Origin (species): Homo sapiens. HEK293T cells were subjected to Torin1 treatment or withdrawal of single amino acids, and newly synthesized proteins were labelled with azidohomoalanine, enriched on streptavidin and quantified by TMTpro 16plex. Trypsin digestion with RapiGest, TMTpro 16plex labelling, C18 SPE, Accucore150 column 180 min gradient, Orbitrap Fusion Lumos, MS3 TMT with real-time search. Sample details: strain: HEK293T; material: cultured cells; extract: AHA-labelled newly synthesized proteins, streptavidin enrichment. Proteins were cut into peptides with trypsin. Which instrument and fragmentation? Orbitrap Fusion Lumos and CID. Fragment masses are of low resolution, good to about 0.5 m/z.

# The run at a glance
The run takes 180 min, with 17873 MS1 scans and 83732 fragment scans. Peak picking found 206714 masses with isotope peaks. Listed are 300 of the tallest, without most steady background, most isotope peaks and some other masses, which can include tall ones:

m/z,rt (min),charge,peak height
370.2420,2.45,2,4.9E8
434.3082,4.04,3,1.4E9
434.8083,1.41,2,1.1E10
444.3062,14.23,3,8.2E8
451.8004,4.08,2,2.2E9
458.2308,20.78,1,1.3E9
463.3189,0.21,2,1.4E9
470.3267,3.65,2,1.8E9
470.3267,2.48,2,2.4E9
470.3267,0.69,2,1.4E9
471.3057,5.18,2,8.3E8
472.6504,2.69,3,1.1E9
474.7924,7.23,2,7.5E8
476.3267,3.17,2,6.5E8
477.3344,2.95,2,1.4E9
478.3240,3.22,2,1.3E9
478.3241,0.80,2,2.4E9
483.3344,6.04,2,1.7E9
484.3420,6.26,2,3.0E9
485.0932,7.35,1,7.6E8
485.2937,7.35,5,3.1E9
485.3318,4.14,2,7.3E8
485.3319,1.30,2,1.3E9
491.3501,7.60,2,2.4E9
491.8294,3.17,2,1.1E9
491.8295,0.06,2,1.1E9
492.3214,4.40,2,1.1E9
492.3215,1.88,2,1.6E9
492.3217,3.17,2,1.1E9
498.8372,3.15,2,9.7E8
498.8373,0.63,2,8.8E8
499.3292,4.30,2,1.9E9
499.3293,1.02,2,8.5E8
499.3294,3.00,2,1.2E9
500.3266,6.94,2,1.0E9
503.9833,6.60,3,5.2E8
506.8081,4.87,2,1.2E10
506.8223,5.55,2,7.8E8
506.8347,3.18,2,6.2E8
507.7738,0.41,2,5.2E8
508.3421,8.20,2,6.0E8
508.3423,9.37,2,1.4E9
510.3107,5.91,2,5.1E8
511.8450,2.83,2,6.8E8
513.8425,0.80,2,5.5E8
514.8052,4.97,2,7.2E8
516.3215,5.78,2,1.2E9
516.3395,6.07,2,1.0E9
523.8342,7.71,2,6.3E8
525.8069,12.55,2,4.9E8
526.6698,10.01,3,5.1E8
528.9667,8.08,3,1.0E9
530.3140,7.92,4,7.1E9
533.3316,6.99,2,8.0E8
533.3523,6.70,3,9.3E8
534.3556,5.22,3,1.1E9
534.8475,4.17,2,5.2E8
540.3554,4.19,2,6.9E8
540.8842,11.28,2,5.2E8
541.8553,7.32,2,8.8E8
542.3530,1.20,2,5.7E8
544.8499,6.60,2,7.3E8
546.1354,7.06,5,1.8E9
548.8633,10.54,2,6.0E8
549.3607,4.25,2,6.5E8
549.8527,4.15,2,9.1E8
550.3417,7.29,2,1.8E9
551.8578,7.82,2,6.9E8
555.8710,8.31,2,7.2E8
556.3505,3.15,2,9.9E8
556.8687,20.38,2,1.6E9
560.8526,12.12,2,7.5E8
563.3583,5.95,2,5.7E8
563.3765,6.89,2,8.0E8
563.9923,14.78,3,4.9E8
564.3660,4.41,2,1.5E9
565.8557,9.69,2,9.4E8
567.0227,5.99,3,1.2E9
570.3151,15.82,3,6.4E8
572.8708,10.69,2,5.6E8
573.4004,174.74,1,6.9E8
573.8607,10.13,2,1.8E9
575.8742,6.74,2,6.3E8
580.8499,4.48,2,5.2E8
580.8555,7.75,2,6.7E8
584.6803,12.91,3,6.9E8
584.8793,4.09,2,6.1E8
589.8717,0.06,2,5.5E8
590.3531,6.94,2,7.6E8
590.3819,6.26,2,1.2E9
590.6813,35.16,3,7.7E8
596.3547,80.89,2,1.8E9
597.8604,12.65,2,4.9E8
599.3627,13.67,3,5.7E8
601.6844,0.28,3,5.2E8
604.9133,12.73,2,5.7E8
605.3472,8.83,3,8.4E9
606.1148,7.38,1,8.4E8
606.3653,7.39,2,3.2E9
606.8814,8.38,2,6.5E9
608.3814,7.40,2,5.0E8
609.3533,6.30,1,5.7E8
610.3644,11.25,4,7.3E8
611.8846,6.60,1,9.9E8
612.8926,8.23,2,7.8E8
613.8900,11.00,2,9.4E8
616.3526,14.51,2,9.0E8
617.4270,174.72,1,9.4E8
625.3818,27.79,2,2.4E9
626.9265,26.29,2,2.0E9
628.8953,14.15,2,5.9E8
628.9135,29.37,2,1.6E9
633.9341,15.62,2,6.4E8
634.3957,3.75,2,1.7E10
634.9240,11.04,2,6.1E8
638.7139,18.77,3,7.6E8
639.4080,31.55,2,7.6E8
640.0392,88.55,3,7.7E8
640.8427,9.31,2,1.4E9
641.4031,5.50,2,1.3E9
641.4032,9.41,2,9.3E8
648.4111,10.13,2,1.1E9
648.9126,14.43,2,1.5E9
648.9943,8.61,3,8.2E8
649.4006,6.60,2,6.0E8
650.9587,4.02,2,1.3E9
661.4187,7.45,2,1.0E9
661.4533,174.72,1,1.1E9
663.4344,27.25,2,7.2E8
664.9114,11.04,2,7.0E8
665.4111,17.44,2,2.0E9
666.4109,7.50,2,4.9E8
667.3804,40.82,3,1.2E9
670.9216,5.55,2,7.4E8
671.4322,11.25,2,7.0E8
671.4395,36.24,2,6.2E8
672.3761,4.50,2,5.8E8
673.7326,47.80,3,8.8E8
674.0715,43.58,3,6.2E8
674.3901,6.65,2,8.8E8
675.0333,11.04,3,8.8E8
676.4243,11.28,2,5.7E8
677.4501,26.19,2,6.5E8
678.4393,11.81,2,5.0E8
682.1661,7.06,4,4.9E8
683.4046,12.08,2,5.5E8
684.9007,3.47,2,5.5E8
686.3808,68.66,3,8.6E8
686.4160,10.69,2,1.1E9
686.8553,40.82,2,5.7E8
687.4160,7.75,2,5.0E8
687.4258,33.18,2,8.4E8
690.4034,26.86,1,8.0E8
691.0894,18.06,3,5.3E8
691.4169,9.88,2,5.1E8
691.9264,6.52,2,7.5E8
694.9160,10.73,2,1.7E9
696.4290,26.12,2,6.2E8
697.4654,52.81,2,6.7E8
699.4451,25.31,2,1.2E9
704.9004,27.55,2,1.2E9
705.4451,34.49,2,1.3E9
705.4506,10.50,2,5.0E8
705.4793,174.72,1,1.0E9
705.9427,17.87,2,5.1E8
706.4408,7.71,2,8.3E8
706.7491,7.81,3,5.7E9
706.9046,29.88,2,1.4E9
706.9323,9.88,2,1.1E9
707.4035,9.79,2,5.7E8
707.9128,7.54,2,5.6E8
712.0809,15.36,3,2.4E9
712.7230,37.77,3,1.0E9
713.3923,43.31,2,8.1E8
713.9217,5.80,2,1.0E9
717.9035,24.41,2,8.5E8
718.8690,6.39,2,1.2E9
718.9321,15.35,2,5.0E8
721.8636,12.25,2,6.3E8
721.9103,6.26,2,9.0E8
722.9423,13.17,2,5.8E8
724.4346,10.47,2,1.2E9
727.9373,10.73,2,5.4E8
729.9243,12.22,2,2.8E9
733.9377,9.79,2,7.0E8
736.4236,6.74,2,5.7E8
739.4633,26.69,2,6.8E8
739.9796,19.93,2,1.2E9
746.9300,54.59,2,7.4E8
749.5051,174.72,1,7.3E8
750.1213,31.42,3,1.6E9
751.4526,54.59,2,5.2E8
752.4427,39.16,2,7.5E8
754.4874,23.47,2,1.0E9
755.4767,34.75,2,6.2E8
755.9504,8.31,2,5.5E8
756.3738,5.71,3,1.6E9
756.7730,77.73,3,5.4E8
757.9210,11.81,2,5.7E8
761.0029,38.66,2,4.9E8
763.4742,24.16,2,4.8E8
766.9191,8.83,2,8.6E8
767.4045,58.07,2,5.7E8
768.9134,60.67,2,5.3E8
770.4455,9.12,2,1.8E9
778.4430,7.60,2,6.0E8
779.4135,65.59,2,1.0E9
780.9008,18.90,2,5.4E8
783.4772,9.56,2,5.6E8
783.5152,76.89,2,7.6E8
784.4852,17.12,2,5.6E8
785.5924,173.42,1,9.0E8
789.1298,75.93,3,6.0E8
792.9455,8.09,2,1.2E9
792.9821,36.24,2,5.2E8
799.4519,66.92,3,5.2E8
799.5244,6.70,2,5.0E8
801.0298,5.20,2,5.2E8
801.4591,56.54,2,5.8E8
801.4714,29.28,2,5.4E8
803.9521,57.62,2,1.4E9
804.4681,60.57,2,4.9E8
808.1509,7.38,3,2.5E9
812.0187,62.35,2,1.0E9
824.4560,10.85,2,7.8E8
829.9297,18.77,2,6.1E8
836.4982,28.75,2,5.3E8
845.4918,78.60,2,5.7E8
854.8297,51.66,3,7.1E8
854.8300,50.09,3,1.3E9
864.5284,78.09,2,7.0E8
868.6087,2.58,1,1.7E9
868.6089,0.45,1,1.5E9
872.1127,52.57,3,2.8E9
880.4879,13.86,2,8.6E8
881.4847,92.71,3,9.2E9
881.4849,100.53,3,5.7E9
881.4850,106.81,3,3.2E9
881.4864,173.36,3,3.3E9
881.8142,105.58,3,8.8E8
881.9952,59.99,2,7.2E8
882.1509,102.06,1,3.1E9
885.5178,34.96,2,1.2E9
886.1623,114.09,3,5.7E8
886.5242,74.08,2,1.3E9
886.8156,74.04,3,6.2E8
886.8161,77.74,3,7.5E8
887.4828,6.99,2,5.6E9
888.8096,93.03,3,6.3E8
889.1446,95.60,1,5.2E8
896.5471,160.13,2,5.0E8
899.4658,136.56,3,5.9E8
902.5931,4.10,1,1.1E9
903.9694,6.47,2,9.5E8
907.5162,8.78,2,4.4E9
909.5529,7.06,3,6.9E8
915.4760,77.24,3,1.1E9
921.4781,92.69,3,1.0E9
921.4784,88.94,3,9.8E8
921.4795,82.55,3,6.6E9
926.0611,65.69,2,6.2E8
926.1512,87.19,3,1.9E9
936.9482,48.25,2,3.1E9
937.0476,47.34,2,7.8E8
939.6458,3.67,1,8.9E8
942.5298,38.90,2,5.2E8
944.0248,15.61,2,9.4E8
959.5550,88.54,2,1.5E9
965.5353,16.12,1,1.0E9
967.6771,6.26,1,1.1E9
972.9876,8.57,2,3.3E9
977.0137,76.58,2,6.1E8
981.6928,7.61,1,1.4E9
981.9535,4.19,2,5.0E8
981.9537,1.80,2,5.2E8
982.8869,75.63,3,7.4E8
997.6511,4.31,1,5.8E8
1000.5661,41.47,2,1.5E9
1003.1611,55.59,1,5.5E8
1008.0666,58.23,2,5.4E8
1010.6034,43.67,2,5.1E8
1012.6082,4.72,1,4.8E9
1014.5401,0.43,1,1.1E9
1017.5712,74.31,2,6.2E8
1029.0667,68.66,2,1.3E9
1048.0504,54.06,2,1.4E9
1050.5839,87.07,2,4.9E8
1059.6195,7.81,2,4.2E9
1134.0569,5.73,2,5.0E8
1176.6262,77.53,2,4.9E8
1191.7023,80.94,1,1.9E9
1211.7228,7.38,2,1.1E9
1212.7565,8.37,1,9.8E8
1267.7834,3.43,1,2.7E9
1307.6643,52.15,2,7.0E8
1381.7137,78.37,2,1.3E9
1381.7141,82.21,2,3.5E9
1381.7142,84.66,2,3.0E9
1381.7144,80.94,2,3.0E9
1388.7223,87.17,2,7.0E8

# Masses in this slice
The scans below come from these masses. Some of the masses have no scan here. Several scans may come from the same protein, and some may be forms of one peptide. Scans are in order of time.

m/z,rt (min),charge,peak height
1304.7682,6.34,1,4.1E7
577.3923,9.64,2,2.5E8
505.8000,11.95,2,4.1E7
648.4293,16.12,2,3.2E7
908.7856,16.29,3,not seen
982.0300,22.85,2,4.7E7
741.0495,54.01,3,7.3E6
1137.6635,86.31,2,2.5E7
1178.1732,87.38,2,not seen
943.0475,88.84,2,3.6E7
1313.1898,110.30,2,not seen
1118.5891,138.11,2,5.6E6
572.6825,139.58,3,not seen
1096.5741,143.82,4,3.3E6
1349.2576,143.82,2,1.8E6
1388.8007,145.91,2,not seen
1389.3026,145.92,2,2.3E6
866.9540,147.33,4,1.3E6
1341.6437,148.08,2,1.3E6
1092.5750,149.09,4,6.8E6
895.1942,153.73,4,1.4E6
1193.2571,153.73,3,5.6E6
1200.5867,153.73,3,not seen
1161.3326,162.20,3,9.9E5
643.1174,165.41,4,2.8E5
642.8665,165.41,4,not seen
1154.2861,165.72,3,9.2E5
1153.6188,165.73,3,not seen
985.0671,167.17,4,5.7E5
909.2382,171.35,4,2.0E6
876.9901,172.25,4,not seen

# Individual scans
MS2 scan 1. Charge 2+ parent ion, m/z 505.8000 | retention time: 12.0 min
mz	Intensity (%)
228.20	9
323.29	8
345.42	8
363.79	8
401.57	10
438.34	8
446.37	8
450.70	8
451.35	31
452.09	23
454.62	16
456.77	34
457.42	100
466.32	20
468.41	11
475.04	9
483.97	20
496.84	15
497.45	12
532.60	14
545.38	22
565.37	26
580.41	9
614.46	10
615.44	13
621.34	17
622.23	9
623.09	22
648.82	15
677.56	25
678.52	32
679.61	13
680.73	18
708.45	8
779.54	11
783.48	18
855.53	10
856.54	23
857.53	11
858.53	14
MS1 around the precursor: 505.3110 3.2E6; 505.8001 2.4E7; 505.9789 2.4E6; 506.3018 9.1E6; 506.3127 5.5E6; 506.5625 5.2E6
Peak labels: none
Proposed peptides: no confident match

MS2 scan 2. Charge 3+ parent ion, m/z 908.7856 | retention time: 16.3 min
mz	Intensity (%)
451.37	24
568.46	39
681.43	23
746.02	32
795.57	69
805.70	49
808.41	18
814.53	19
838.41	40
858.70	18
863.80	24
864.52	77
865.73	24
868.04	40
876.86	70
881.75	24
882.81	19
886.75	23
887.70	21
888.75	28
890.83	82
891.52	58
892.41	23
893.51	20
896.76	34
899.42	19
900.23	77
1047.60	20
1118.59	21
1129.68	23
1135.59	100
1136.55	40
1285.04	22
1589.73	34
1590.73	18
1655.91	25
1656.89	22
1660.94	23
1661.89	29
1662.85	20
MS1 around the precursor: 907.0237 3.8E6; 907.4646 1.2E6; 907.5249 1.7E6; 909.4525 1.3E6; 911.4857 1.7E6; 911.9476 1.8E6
Peak labels: {"451.37": "y1", "838.41": "y6", "1135.59": "y9", "568.46": "y9++", "1047.60": "b7", "1118.59": "b8", "681.43": "b11++", "746.02": "b12++", "1589.73": "b13", "795.57": "b13++", "891.52": "y7-H2O", "899.42": "b15-H2O++", "892.41": "y7-H2O isotope", "1136.55": "y9 isotope", "1590.73": "b13 isotope"}
Proposed peptides:
  (tmtpro)-GQEADLEAGGEEVPEAN(deam)GSAGK(tmtpro) | 85%

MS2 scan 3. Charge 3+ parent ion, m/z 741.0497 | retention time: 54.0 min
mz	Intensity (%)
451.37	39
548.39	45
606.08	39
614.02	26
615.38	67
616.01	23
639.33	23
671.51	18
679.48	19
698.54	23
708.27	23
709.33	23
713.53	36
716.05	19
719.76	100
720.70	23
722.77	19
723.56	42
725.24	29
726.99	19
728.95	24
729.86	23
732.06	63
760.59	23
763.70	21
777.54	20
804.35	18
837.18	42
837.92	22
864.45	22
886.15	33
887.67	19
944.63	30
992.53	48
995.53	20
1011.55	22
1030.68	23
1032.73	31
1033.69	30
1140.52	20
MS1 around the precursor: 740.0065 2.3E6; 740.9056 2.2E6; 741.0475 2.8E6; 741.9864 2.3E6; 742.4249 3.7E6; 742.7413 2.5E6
Peak labels: {"777.54": "y7", "864.45": "y8", "1011.55": "y9", "1140.52": "y10", "639.33": "y11++", "760.59": "b4", "944.63": "b6", "606.08": "b8++", "679.48": "b9++"}
Proposed peptides:
  (tmtpro)-VLQDAIHEFSGTSEEVR | 90%

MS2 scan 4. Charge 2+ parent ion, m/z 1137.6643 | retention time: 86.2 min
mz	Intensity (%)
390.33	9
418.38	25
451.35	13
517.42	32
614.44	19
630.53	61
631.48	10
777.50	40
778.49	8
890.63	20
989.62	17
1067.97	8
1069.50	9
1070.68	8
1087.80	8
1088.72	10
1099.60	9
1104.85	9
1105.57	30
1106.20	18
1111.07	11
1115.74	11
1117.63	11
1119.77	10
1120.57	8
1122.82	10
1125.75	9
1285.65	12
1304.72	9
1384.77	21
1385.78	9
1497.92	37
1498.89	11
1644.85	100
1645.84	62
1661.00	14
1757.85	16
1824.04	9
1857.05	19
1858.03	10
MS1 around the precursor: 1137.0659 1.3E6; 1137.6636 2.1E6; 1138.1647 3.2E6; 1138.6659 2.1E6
Peak labels: {"451.35": "y1", "614.44": "y2", "777.50": "y3", "890.63": "y4", "989.62": "y5", "1088.72": "y6", "1304.72": "y8", "1644.85": "y11", "1857.05": "y13", "418.38": "b1", "517.42": "b2", "630.53": "b3", "1099.60": "b7", "1285.65": "b9", "1384.77": "b10", "1497.92": "b11", "1661.00": "b12", "1824.04": "b13", "390.33": "a1", "631.48": "b3 isotope", "778.49": "y3 isotope", "1385.78": "b10 isotope", "1498.89": "b11 isotope", "1645.84": "y11 isotope", "1858.03": "y13 isotope"}
Proposed peptides:
  (tmtpro)-IVIPNEESVVIYYK(tmtpro) | 99%

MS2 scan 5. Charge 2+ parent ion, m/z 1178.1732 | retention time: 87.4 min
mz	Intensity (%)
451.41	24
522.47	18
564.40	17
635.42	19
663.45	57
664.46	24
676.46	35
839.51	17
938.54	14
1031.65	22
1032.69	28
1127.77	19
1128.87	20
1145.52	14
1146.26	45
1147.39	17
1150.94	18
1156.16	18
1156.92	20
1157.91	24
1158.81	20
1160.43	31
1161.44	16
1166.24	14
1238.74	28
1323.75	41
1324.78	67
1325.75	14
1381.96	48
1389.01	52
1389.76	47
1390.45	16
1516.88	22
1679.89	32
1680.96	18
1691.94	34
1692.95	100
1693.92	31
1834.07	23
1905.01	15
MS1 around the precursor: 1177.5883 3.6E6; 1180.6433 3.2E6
Peak labels: {"451.41": "y1", "676.46": "y3", "839.51": "y4", "938.54": "y5", "1516.88": "b12", "1679.89": "b13", "1905.01": "b15", "1680.96": "b13 isotope"}
Proposed peptides:
  (tmtpro)-ITADLLSNGIDVYPQK(tmtpro) | 90%

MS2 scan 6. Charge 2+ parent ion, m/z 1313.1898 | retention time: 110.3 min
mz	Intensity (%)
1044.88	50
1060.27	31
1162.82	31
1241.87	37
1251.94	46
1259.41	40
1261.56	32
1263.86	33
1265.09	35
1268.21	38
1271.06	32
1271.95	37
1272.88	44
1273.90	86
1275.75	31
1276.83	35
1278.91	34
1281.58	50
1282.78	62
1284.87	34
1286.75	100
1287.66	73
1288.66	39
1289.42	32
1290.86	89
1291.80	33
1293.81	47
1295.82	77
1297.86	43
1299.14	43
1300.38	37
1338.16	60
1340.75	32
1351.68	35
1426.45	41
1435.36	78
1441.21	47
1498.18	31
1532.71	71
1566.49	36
Peak labels: {"1282.78": "y9", "1286.75": "b8", "1287.66": "b8 isotope"}
Proposed peptides:
  (tmtpro)-YFEEGLQDGNDTFALLGK(tmtpro) | 60%

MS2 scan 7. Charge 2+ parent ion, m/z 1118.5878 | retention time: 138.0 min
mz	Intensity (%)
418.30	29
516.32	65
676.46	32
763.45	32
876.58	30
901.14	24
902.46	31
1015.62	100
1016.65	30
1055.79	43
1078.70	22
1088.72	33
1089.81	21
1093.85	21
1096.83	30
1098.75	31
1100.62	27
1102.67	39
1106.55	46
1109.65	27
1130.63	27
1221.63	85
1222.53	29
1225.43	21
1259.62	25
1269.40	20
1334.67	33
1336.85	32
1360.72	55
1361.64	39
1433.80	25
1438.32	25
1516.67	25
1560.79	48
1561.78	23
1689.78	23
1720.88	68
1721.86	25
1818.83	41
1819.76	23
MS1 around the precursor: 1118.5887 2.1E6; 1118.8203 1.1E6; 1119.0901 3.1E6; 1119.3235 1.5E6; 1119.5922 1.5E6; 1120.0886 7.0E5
Peak labels: {"516.32": "y4", "902.46": "y8", "1015.62": "y9", "1130.63": "y10", "1259.62": "y11", "1360.72": "y12", "1560.79": "y14", "1689.78": "y15", "1818.83": "y16", "418.30": "b1", "676.46": "b3", "763.45": "b4", "876.58": "b5", "1106.55": "b7", "1221.63": "b8", "1334.67": "b9", "1720.88": "b13", "901.14": "y16-H2O++", "1516.67": "b11-H2O", "1078.70": "a7", "1109.65": "precursor-H2O++", "1016.65": "y9 isotope", "1222.53": "b8 isotope", "1361.64": "y12 isotope", "1561.78": "y14 isotope", "1721.86": "b13 isotope", "1819.76": "y16 isotope"}
Proposed peptides:
  (tmtpro)-IEESITEDLSLADLMPR | 99%

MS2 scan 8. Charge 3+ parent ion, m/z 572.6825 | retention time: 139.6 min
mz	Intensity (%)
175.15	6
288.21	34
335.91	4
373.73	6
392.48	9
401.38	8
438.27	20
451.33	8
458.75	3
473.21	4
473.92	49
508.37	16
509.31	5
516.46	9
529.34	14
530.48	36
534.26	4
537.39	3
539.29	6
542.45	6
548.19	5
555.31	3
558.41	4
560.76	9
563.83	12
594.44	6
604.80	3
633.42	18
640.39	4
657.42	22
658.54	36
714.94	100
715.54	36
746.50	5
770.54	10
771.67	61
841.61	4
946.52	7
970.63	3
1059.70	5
Peak labels: {"175.15": "y1", "288.21": "y2", "401.38": "y3", "529.34": "y4", "657.42": "y5", "770.54": "y6", "841.61": "y7", "970.63": "y8", "542.45": "y9++", "534.26": "b2", "633.42": "b3", "746.50": "b4", "373.73": "b4++", "438.27": "b5++", "946.52": "b6", "473.92": "b6++", "1059.70": "b7", "530.48": "b7++", "594.44": "b8++", "658.54": "b9++", "714.94": "b10++", "771.67": "b11++", "640.39": "y5-NH3", "516.46": "b2-H2O"}
Proposed peptides:
  (tmtpro)-QTVLEALQQLIR | 99%

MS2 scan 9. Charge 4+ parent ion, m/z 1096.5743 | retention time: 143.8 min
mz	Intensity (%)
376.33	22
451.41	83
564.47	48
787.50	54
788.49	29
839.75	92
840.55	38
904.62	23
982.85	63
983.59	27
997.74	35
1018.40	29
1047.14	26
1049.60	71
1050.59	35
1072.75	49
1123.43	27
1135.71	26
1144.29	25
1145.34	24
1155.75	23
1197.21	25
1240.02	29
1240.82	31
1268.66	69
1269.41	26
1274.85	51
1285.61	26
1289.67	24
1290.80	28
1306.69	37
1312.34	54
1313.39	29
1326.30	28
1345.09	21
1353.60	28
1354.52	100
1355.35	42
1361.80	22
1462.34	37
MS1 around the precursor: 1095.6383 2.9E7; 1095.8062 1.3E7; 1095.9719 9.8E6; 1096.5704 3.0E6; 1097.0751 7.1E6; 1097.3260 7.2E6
Peak labels: {"451.41": "y1", "564.47": "y2", "904.62": "y5", "1240.02": "y20++", "1353.60": "y23++", "376.33": "b1", "787.50": "b5", "1072.75": "b8", "1144.29": "b20++", "788.49": "b5 isotope"}
Proposed peptides:
  (tmtpro)-APISNPGMSEAGNFGGNSFM(ox)PANGLTVAQNQVLNLIK(tmtpro) | 65%
  (tmtpro)-APISNPGM(ox)SEAGNFGGNSFMPANGLTVAQNQVLNLIK(tmtpro) | 25%

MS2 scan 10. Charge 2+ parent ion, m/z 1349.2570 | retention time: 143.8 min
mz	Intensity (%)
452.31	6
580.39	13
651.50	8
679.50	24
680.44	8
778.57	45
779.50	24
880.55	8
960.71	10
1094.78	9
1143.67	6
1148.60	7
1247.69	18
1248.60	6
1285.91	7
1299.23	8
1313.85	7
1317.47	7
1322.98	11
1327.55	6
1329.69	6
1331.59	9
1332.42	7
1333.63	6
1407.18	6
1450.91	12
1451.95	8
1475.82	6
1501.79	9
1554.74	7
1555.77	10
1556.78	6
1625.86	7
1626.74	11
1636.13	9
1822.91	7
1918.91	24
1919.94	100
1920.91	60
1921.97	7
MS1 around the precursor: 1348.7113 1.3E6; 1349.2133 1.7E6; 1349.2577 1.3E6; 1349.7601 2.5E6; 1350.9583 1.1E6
Peak labels: {"880.55": "y5", "1094.78": "y7", "1450.91": "y10", "1148.60": "b7", "1247.69": "b8", "1475.82": "b10", "1329.69": "b9-NH3", "1248.60": "b8 isotope", "1451.95": "y10 isotope"}
Proposed peptides:
  (tmtpro)-VNQWTTNVVEQTLSQLTK(tmtpro) | 90%

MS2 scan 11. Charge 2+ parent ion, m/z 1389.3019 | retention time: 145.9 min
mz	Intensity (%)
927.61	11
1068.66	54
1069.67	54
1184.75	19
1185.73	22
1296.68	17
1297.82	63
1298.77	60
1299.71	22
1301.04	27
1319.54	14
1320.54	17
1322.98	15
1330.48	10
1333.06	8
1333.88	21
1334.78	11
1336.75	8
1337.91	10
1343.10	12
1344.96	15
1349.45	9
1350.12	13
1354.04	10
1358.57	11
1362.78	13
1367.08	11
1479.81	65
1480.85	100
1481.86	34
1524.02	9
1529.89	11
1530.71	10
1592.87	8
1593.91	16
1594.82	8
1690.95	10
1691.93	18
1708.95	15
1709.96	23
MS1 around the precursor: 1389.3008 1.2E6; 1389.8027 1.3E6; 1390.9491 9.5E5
Peak labels: {"1068.66": "y11", "1479.81": "y15", "927.61": "b6", "1184.75": "b8", "1297.82": "b9", "1708.95": "b13", "1690.95": "b13-H2O", "1691.93": "b13-NH3", "1592.87": "y16 or b12-NH3", "1298.77": "b9 isotope"}
Proposed peptides:
  (tmtpro)-LGPLLEQEIPQSVPGVQTLLGAGR at M+1 | 60%

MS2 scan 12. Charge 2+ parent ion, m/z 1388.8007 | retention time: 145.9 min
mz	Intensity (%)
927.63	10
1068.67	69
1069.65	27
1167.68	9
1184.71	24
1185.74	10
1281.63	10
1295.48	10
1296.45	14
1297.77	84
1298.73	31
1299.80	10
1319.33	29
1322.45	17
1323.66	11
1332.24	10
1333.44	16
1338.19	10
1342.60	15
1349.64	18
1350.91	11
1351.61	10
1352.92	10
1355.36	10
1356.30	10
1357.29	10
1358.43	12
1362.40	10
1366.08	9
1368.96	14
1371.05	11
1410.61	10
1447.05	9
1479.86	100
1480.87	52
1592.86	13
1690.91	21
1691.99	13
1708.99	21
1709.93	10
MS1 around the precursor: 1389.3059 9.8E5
Peak labels: {"1068.67": "y11", "1479.86": "y15", "927.63": "b6", "1184.71": "b8", "1297.77": "b9", "1708.99": "b13", "1690.91": "b13-H2O", "1167.68": "y12 or b8-NH3", "1592.86": "y16 or b12-NH3", "1069.65": "y11 isotope", "1185.74": "b8 isotope", "1298.73": "b9 isotope", "1480.87": "y15 isotope", "1709.93": "b13 isotope"}
Proposed peptides:
  (tmtpro)-LGPLLEQEIPQSVPGVQTLLGAGR | 60%

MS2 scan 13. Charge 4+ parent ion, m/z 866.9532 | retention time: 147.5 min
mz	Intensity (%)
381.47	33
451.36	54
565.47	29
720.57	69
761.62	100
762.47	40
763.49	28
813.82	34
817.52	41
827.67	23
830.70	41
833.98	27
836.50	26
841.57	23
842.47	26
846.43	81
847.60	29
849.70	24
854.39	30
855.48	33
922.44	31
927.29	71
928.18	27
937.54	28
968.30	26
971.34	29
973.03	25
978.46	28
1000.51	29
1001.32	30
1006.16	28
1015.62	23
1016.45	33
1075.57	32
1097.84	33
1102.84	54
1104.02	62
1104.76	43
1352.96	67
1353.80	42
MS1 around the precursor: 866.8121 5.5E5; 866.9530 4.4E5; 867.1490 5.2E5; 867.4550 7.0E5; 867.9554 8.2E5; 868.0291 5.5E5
Peak labels: {"451.36": "y1", "565.47": "y2", "761.62": "y4", "381.47": "y4++", "1097.84": "b7", "720.57": "b10++", "813.82": "b11++", "927.29": "b13++", "1000.51": "b14++", "1352.96": "b21++", "1015.62": "y24-H2O+++ or y24-NH3+++", "762.47": "y4 isotope"}
Proposed peptides:
  (tmtpro)-VHNESILDQVWNIFSEASNSEPVNK(tmtpro) | 90%

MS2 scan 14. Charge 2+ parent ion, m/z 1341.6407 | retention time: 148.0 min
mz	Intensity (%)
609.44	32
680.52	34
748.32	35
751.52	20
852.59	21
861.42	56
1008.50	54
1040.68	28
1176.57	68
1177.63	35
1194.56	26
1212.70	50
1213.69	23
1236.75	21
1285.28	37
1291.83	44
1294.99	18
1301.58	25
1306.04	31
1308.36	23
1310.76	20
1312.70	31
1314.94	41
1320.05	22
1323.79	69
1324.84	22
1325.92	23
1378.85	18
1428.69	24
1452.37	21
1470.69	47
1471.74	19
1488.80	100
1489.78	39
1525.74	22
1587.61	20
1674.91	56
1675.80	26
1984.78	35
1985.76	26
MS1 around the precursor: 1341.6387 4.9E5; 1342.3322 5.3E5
Peak labels: {"609.44": "y3", "680.52": "y4", "751.52": "y5", "852.59": "y6", "1040.68": "y8", "1212.70": "y10", "1488.80": "y12", "1674.91": "y14", "1285.28": "y22++", "748.32": "b7", "861.42": "b8", "1008.50": "b9", "1194.56": "b11", "1470.69": "b13", "1176.57": "b11-H2O", "1177.63": "b11-H2O isotope", "1213.69": "y10 isotope", "1489.78": "y12 isotope", "1675.80": "y14 isotope"}
Proposed peptides:
  (ac)-ADAFGDELFSVFEGDSTTAAGTK(tmtpro) | 99%

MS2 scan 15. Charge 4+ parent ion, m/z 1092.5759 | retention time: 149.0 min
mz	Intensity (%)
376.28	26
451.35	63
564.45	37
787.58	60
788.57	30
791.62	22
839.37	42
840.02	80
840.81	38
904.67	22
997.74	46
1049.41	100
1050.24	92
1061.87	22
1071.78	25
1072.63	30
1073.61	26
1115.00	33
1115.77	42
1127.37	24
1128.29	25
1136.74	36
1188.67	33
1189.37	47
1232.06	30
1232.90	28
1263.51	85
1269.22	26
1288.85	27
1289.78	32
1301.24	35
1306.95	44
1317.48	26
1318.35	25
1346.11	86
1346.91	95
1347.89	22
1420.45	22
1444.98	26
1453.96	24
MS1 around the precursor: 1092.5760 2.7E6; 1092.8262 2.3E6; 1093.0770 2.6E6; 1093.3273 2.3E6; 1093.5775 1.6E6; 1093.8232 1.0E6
Peak labels: {"451.35": "y1", "564.45": "y2", "791.62": "y4", "904.67": "y5", "1444.98": "y10", "1049.41": "y17++", "1115.00": "y18++", "1188.67": "y19++", "1232.06": "y20++", "1288.85": "y21++", "1317.48": "y22++", "1346.11": "y23++", "376.28": "b1", "787.58": "b5", "1072.63": "b8", "788.57": "b5 isotope"}
Proposed peptides:
  (tmtpro)-APISNPGMSEAGNFGGNSFMPANGLTVAQNQVLNLIK(tmtpro) | 90%

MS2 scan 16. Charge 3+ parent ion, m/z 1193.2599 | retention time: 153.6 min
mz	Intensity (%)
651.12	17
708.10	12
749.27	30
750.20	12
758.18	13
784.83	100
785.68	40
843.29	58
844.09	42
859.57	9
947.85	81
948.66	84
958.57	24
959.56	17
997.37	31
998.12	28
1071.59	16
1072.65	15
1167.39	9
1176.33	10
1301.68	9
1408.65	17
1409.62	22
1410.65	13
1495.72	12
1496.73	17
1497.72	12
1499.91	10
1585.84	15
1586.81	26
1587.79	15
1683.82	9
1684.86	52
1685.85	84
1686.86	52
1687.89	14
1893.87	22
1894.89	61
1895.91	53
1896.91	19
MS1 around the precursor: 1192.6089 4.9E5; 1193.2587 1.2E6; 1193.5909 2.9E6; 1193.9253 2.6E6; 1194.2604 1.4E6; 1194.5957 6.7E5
Peak labels: {"1408.65": "y11", "1495.72": "y12", "1683.82": "y14", "1893.87": "y16", "997.37": "y17++", "958.57": "b5", "1071.59": "b6", "651.12": "b8++", "758.18": "b10++", "1585.84": "b11", "1684.86": "b12", "1894.89": "b14", "1301.68": "y23-H2O++", "1496.73": "b10-H2O", "947.85": "y16++ or b14++", "959.56": "b5 isotope", "1895.91": "b14 isotope"}
Proposed peptides:
  (tmtpro)-EFDYVINDLTAVPISTSPEEDSTWEFLR | 90%

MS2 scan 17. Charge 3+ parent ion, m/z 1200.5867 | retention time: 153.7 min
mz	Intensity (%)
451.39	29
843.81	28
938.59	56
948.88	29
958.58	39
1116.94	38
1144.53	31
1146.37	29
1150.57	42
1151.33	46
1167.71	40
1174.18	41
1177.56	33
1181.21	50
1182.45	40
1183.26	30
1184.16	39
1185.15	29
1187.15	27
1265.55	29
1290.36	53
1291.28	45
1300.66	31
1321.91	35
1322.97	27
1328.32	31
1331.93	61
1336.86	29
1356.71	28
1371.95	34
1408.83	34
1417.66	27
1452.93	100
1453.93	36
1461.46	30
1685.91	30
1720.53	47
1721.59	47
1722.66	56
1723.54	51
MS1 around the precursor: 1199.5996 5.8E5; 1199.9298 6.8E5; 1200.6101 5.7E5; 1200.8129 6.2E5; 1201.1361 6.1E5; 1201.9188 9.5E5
Peak labels: {"938.59": "y7", "1408.83": "y11", "1321.91": "y23++", "1452.93": "y25++", "958.58": "b5", "1331.93": "b21++", "1167.71": "b7-H2O", "1417.66": "b9-H2O", "1265.55": "y22++ or b20-H2O++"}
Proposed peptides:
  (tmtpro)-EFDYVINDLTAVPISTSPEEDSTWEFLR with a sodium ion in place of a proton (+21.982 Da) (unlocalised) | 40%

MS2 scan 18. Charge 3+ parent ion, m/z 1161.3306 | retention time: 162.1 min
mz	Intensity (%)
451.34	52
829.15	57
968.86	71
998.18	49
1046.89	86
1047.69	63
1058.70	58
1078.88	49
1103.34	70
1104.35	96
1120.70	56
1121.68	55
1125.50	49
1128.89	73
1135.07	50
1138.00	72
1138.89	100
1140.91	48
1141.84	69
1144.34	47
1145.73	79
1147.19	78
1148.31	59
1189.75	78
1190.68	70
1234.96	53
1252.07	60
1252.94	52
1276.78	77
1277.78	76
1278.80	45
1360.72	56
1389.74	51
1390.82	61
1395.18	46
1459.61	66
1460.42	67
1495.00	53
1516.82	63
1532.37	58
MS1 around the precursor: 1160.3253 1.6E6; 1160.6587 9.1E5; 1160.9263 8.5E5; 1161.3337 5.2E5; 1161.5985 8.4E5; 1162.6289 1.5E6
Peak labels: {"451.34": "y1", "1189.75": "y9", "1276.78": "y10", "1389.74": "y11", "968.86": "b16++", "1046.89": "b18++", "1103.34": "b19++", "1252.07": "b22++", "1190.68": "y9 isotope", "1277.78": "y10 isotope"}
Proposed peptides:
  (tmtpro)-DLGPVISTGLLHLAEDGVLSPLALTEGGK(tmtpro) at M+1 | 60%

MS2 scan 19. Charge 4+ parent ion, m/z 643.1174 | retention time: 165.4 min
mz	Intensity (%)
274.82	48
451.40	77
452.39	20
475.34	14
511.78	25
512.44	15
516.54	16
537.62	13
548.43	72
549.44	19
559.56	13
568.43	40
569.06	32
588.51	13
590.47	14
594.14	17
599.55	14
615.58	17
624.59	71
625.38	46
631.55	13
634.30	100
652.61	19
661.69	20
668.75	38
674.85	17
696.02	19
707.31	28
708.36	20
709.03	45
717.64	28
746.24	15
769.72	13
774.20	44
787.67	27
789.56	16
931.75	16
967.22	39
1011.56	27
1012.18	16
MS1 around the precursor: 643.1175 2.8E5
Peak labels: {"451.40": "y1", "548.43": "y2", "274.82": "y2++", "511.78": "y6++", "568.43": "y7++", "661.69": "y8++", "769.72": "y10++", "789.56": "b4", "624.59": "b8++", "717.64": "b9++", "774.20": "b10++", "652.61": "y8-H2O++", "615.58": "b8-H2O++", "452.39": "y1 isotope", "549.44": "y2 isotope"}
Proposed peptides:
  (tmtpro)-LLEELEDTWLPYLTPK(tmtpro) at M+1 | 90%

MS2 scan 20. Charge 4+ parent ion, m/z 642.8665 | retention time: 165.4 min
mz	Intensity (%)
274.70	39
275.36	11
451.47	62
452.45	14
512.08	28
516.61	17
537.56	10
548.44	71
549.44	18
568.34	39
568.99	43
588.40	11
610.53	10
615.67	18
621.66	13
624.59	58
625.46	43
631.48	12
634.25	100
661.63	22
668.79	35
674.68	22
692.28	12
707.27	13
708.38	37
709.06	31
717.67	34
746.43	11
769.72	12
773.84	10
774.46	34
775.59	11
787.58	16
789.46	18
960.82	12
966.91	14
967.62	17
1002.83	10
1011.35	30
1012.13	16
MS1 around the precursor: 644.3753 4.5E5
Peak labels: {"451.47": "y1", "548.44": "y2", "274.70": "y2++", "512.08": "y6++", "568.34": "y7++", "661.63": "y8++", "769.72": "y10++", "789.46": "b4", "624.59": "b8++", "717.67": "b9++", "773.84": "b10++", "960.82": "b13++", "631.48": "y3-H2O", "615.67": "b8-H2O++", "708.38": "b9-H2O++", "452.45": "y1 isotope", "549.44": "y2 isotope"}
Proposed peptides:
  (tmtpro)-LLEELEDTWLPYLTPK(tmtpro) | 90%

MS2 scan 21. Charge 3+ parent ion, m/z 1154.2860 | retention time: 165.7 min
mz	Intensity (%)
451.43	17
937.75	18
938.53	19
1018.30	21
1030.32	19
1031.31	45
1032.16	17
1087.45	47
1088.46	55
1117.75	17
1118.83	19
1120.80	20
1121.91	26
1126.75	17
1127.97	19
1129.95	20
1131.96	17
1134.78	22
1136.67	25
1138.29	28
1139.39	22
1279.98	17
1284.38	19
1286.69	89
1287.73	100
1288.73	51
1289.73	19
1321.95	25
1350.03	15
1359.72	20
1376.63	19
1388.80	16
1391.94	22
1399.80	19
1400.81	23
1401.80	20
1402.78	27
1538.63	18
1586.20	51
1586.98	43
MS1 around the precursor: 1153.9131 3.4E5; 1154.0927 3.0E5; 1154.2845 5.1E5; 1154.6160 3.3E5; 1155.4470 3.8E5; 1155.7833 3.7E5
Peak labels: {"1286.69": "y11", "1399.80": "y12", "1117.75": "b8", "937.75": "b15++", "1087.45": "b17++", "1126.75": "b18-H2O++"}
Proposed peptides:
  (tmtpro)-LAVGELTENGLTLEEWLPSTWITDTIPR at M+2 | 35%
  (tmtpro)-LAVGELTEN(deam)GLTLEEWLPSTWITDTIPR at M+1 | 25%

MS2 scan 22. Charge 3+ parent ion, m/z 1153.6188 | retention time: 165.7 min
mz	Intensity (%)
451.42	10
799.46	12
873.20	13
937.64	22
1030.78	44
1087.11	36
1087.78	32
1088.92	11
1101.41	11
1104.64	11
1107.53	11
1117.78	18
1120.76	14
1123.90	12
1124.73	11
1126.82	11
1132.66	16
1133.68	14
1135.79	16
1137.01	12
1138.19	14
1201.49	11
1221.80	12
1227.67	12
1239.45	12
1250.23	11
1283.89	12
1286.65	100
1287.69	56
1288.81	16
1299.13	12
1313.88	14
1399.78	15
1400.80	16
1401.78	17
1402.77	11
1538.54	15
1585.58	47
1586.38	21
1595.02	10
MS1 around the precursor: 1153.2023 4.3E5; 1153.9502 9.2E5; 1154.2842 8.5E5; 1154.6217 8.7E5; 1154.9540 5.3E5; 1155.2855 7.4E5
Peak labels: {"1286.65": "y11", "1399.78": "y12", "1117.78": "b8", "1401.78": "b11", "873.20": "b14++", "937.64": "b15++", "1030.78": "b16++", "1087.11": "b17++", "1135.79": "b18++", "1126.82": "b18-H2O++", "1313.88": "b21-H2O++", "1585.58": "b26-H2O++ or y13", "1287.69": "y11 isotope", "1400.80": "y12 isotope", "1402.77": "b11 isotope"}
Proposed peptides:
  (tmtpro)-LAVGELTENGLTLEEWLPSTWITDTIPR | 60%

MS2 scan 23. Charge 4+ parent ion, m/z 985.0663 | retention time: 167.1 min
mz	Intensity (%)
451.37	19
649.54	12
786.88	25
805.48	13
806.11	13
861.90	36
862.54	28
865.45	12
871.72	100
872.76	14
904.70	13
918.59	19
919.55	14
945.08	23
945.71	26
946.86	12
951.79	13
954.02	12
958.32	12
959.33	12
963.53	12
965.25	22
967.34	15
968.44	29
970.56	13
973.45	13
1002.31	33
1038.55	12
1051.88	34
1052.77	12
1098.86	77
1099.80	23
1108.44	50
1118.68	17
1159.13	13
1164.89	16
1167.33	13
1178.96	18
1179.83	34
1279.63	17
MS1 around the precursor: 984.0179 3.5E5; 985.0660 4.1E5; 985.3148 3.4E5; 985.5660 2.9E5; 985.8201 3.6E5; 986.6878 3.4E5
Peak labels: {"451.37": "y1", "649.54": "y6++", "871.72": "y10++", "945.08": "y11++", "1002.31": "y12++", "1051.88": "y13++", "1108.44": "y14++", "1164.89": "y15++", "1038.55": "b7", "861.90": "b13++", "918.59": "b14++", "968.44": "b15++", "1098.86": "b17++"}
Proposed peptides:
  (tmtpro)-QNYSGALETVNQIIVNFPSFLPAFVK(tmtpro)K(tmtpro) | 90%

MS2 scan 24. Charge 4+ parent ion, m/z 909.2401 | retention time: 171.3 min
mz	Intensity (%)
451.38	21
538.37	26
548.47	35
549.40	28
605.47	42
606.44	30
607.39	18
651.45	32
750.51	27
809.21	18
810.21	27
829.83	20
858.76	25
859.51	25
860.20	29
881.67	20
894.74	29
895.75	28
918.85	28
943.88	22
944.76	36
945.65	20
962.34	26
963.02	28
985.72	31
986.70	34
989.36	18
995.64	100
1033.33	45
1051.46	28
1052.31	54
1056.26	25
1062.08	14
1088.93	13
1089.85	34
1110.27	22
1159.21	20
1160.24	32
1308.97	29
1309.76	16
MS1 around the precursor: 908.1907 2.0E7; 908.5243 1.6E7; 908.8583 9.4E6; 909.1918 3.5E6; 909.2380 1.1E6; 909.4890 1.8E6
Peak labels: {"451.38": "y1", "538.37": "y2", "651.45": "y3", "750.51": "y4", "881.67": "y5", "1089.85": "y7", "1110.27": "b16++", "1308.97": "b20++", "962.34": "b22+++", "995.64": "b23+++", "1033.33": "b24+++", "1062.08": "b25+++", "989.36": "b14++ or b23-H2O+++"}
Proposed peptides:
  (tmtpro)-IMPLEDMNEFTTHILEVINAHMVLSK(tmtpro) | 90%

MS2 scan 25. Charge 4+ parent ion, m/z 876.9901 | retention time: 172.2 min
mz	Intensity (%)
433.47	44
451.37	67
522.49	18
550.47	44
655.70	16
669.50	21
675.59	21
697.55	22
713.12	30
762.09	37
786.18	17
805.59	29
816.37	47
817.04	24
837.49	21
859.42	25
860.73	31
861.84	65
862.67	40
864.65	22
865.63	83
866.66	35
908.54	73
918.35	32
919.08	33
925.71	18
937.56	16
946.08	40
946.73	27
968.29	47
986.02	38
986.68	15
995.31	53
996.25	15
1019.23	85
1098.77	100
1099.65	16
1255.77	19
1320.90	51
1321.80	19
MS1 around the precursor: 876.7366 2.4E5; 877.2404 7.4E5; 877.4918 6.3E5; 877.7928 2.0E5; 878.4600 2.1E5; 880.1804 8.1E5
Relative to scan 23, the neutral mass is about 432.30 Da lighter. Recurring here: that scan's b13++, b14++, b15++, b17++ and y1. Moved by the same mass, divided by the ion's charge: that scan's y10++ to 655.70 (y9++ here), y12++ to 786.18 (y11++ here).
Peak labels: {"451.37": "y1", "550.47": "y2", "697.55": "y3", "865.63": "y5", "655.70": "y9++", "786.18": "y11++", "925.71": "b6", "805.59": "b12++", "861.84": "b13++", "918.35": "b14++", "968.29": "b15++", "1098.77": "b17++", "1320.90": "b21++", "837.49": "b5-NH3", "866.66": "y5 isotope"}
Proposed peptides:
  (tmtpro)-QNYSGALETVNQIIVNFPSFLPAFVK(tmtpro) | 90%

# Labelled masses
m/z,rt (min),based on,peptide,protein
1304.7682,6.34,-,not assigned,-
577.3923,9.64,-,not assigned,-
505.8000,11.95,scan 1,not assigned,-
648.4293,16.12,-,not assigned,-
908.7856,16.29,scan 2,(tmtpro)-GQEADLEAGGEEVPEAN(deam)GSAGK(tmtpro),LYAR
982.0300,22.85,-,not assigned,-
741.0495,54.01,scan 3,(tmtpro)-VLQDAIHEFSGTSEEVR,TTC21B
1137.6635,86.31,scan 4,(tmtpro)-IVIPNEESVVIYYK(tmtpro),MTREX
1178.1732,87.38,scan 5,(tmtpro)-ITADLLSNGIDVYPQK(tmtpro),SEPTIN9
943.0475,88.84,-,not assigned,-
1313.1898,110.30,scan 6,(tmtpro)-YFEEGLQDGNDTFALLGK(tmtpro) (uncertain),"TTC21B, if the peptide is right"
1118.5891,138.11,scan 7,(tmtpro)-IEESITEDLSLADLMPR,MTREX
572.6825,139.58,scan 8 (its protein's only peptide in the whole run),(tmtpro)-QTVLEALQQLIR,BAP1 (rests on one peptide)
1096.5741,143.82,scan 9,(tmtpro)-APISNPGMSEAGNFGGNSFM(ox)PANGLTVAQNQVLNLIK(tmtpro) (site uncertain),RPA2
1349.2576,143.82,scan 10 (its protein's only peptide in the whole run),(tmtpro)-VNQWTTNVVEQTLSQLTK(tmtpro),DYNLT1 (rests on one peptide)
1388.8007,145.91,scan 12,(tmtpro)-LGPLLEQEIPQSVPGVQTLLGAGR (uncertain),"PHIP, if the peptide is right"
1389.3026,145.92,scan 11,(tmtpro)-LGPLLEQEIPQSVPGVQTLLGAGR at M+1 (uncertain),"PHIP, if the peptide is right"
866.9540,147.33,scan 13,(tmtpro)-VHNESILDQVWNIFSEASNSEPVNK(tmtpro),LYAR
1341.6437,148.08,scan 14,(ac)-ADAFGDELFSVFEGDSTTAAGTK(tmtpro),MTREX
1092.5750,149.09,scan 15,(tmtpro)-APISNPGMSEAGNFGGNSFMPANGLTVAQNQVLNLIK(tmtpro),RPA2
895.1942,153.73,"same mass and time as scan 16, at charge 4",(tmtpro)-EFDYVINDLTAVPISTSPEEDSTWEFLR,SMS
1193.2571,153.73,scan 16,(tmtpro)-EFDYVINDLTAVPISTSPEEDSTWEFLR,SMS
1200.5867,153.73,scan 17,(tmtpro)-EFDYVINDLTAVPISTSPEEDSTWEFLR with a sodium ion in place of a proton (+21.982 Da); the site is not settled (only a guess),"SMS, if the peptide is right"
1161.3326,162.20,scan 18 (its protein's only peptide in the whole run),(tmtpro)-DLGPVISTGLLHLAEDGVLSPLALTEGGK(tmtpro) at M+1 (uncertain),"BAP1, if the peptide is right (rests on one peptide)"
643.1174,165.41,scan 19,(tmtpro)-LLEELEDTWLPYLTPK(tmtpro) at M+1,FTO
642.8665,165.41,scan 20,(tmtpro)-LLEELEDTWLPYLTPK(tmtpro),FTO
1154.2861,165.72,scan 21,(tmtpro)-LAVGELTENGLTLEEWLPSTWITDTIPR at M+2 (only a guess),"PHIP, if the peptide is right"
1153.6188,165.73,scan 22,(tmtpro)-LAVGELTENGLTLEEWLPSTWITDTIPR (uncertain),"PHIP, if the peptide is right"
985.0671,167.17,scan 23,(tmtpro)-QNYSGALETVNQIIVNFPSFLPAFVK(tmtpro)K(tmtpro),TTC21B
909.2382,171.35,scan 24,(tmtpro)-IMPLEDMNEFTTHILEVINAHMVLSK(tmtpro),RPA2
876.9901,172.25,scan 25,(tmtpro)-QNYSGALETVNQIIVNFPSFLPAFVK(tmtpro),TTC21B

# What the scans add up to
- Scans 2 and 13: 2 peptides of Cell growth-regulating nucleolar protein (LYAR, Q9NX58). These scans cover residues 124-148 and 226-247 of its 379 residues.
- Scans 3, 23 and 25: 3 peptides of Tetratricopeptide repeat protein 21B (TTC21B, Q7Z4L5). These scans cover residues 192-218 and 639-655 of its 1316 residues. Scan 6 may belong here too.
- Scans 4, 7 and 14: 3 peptides of Exosome RNA helicase MTR4 (MTREX, P42285). These scans cover residues 2-24, 82-98 and 615-628 of its 1042 residues.
- Scans 9, 15 and 24: 2 peptides of Replication protein A 32 kDa subunit (RPA2, P15927). These scans cover residues 146-171 and 181-217 of its 270 residues.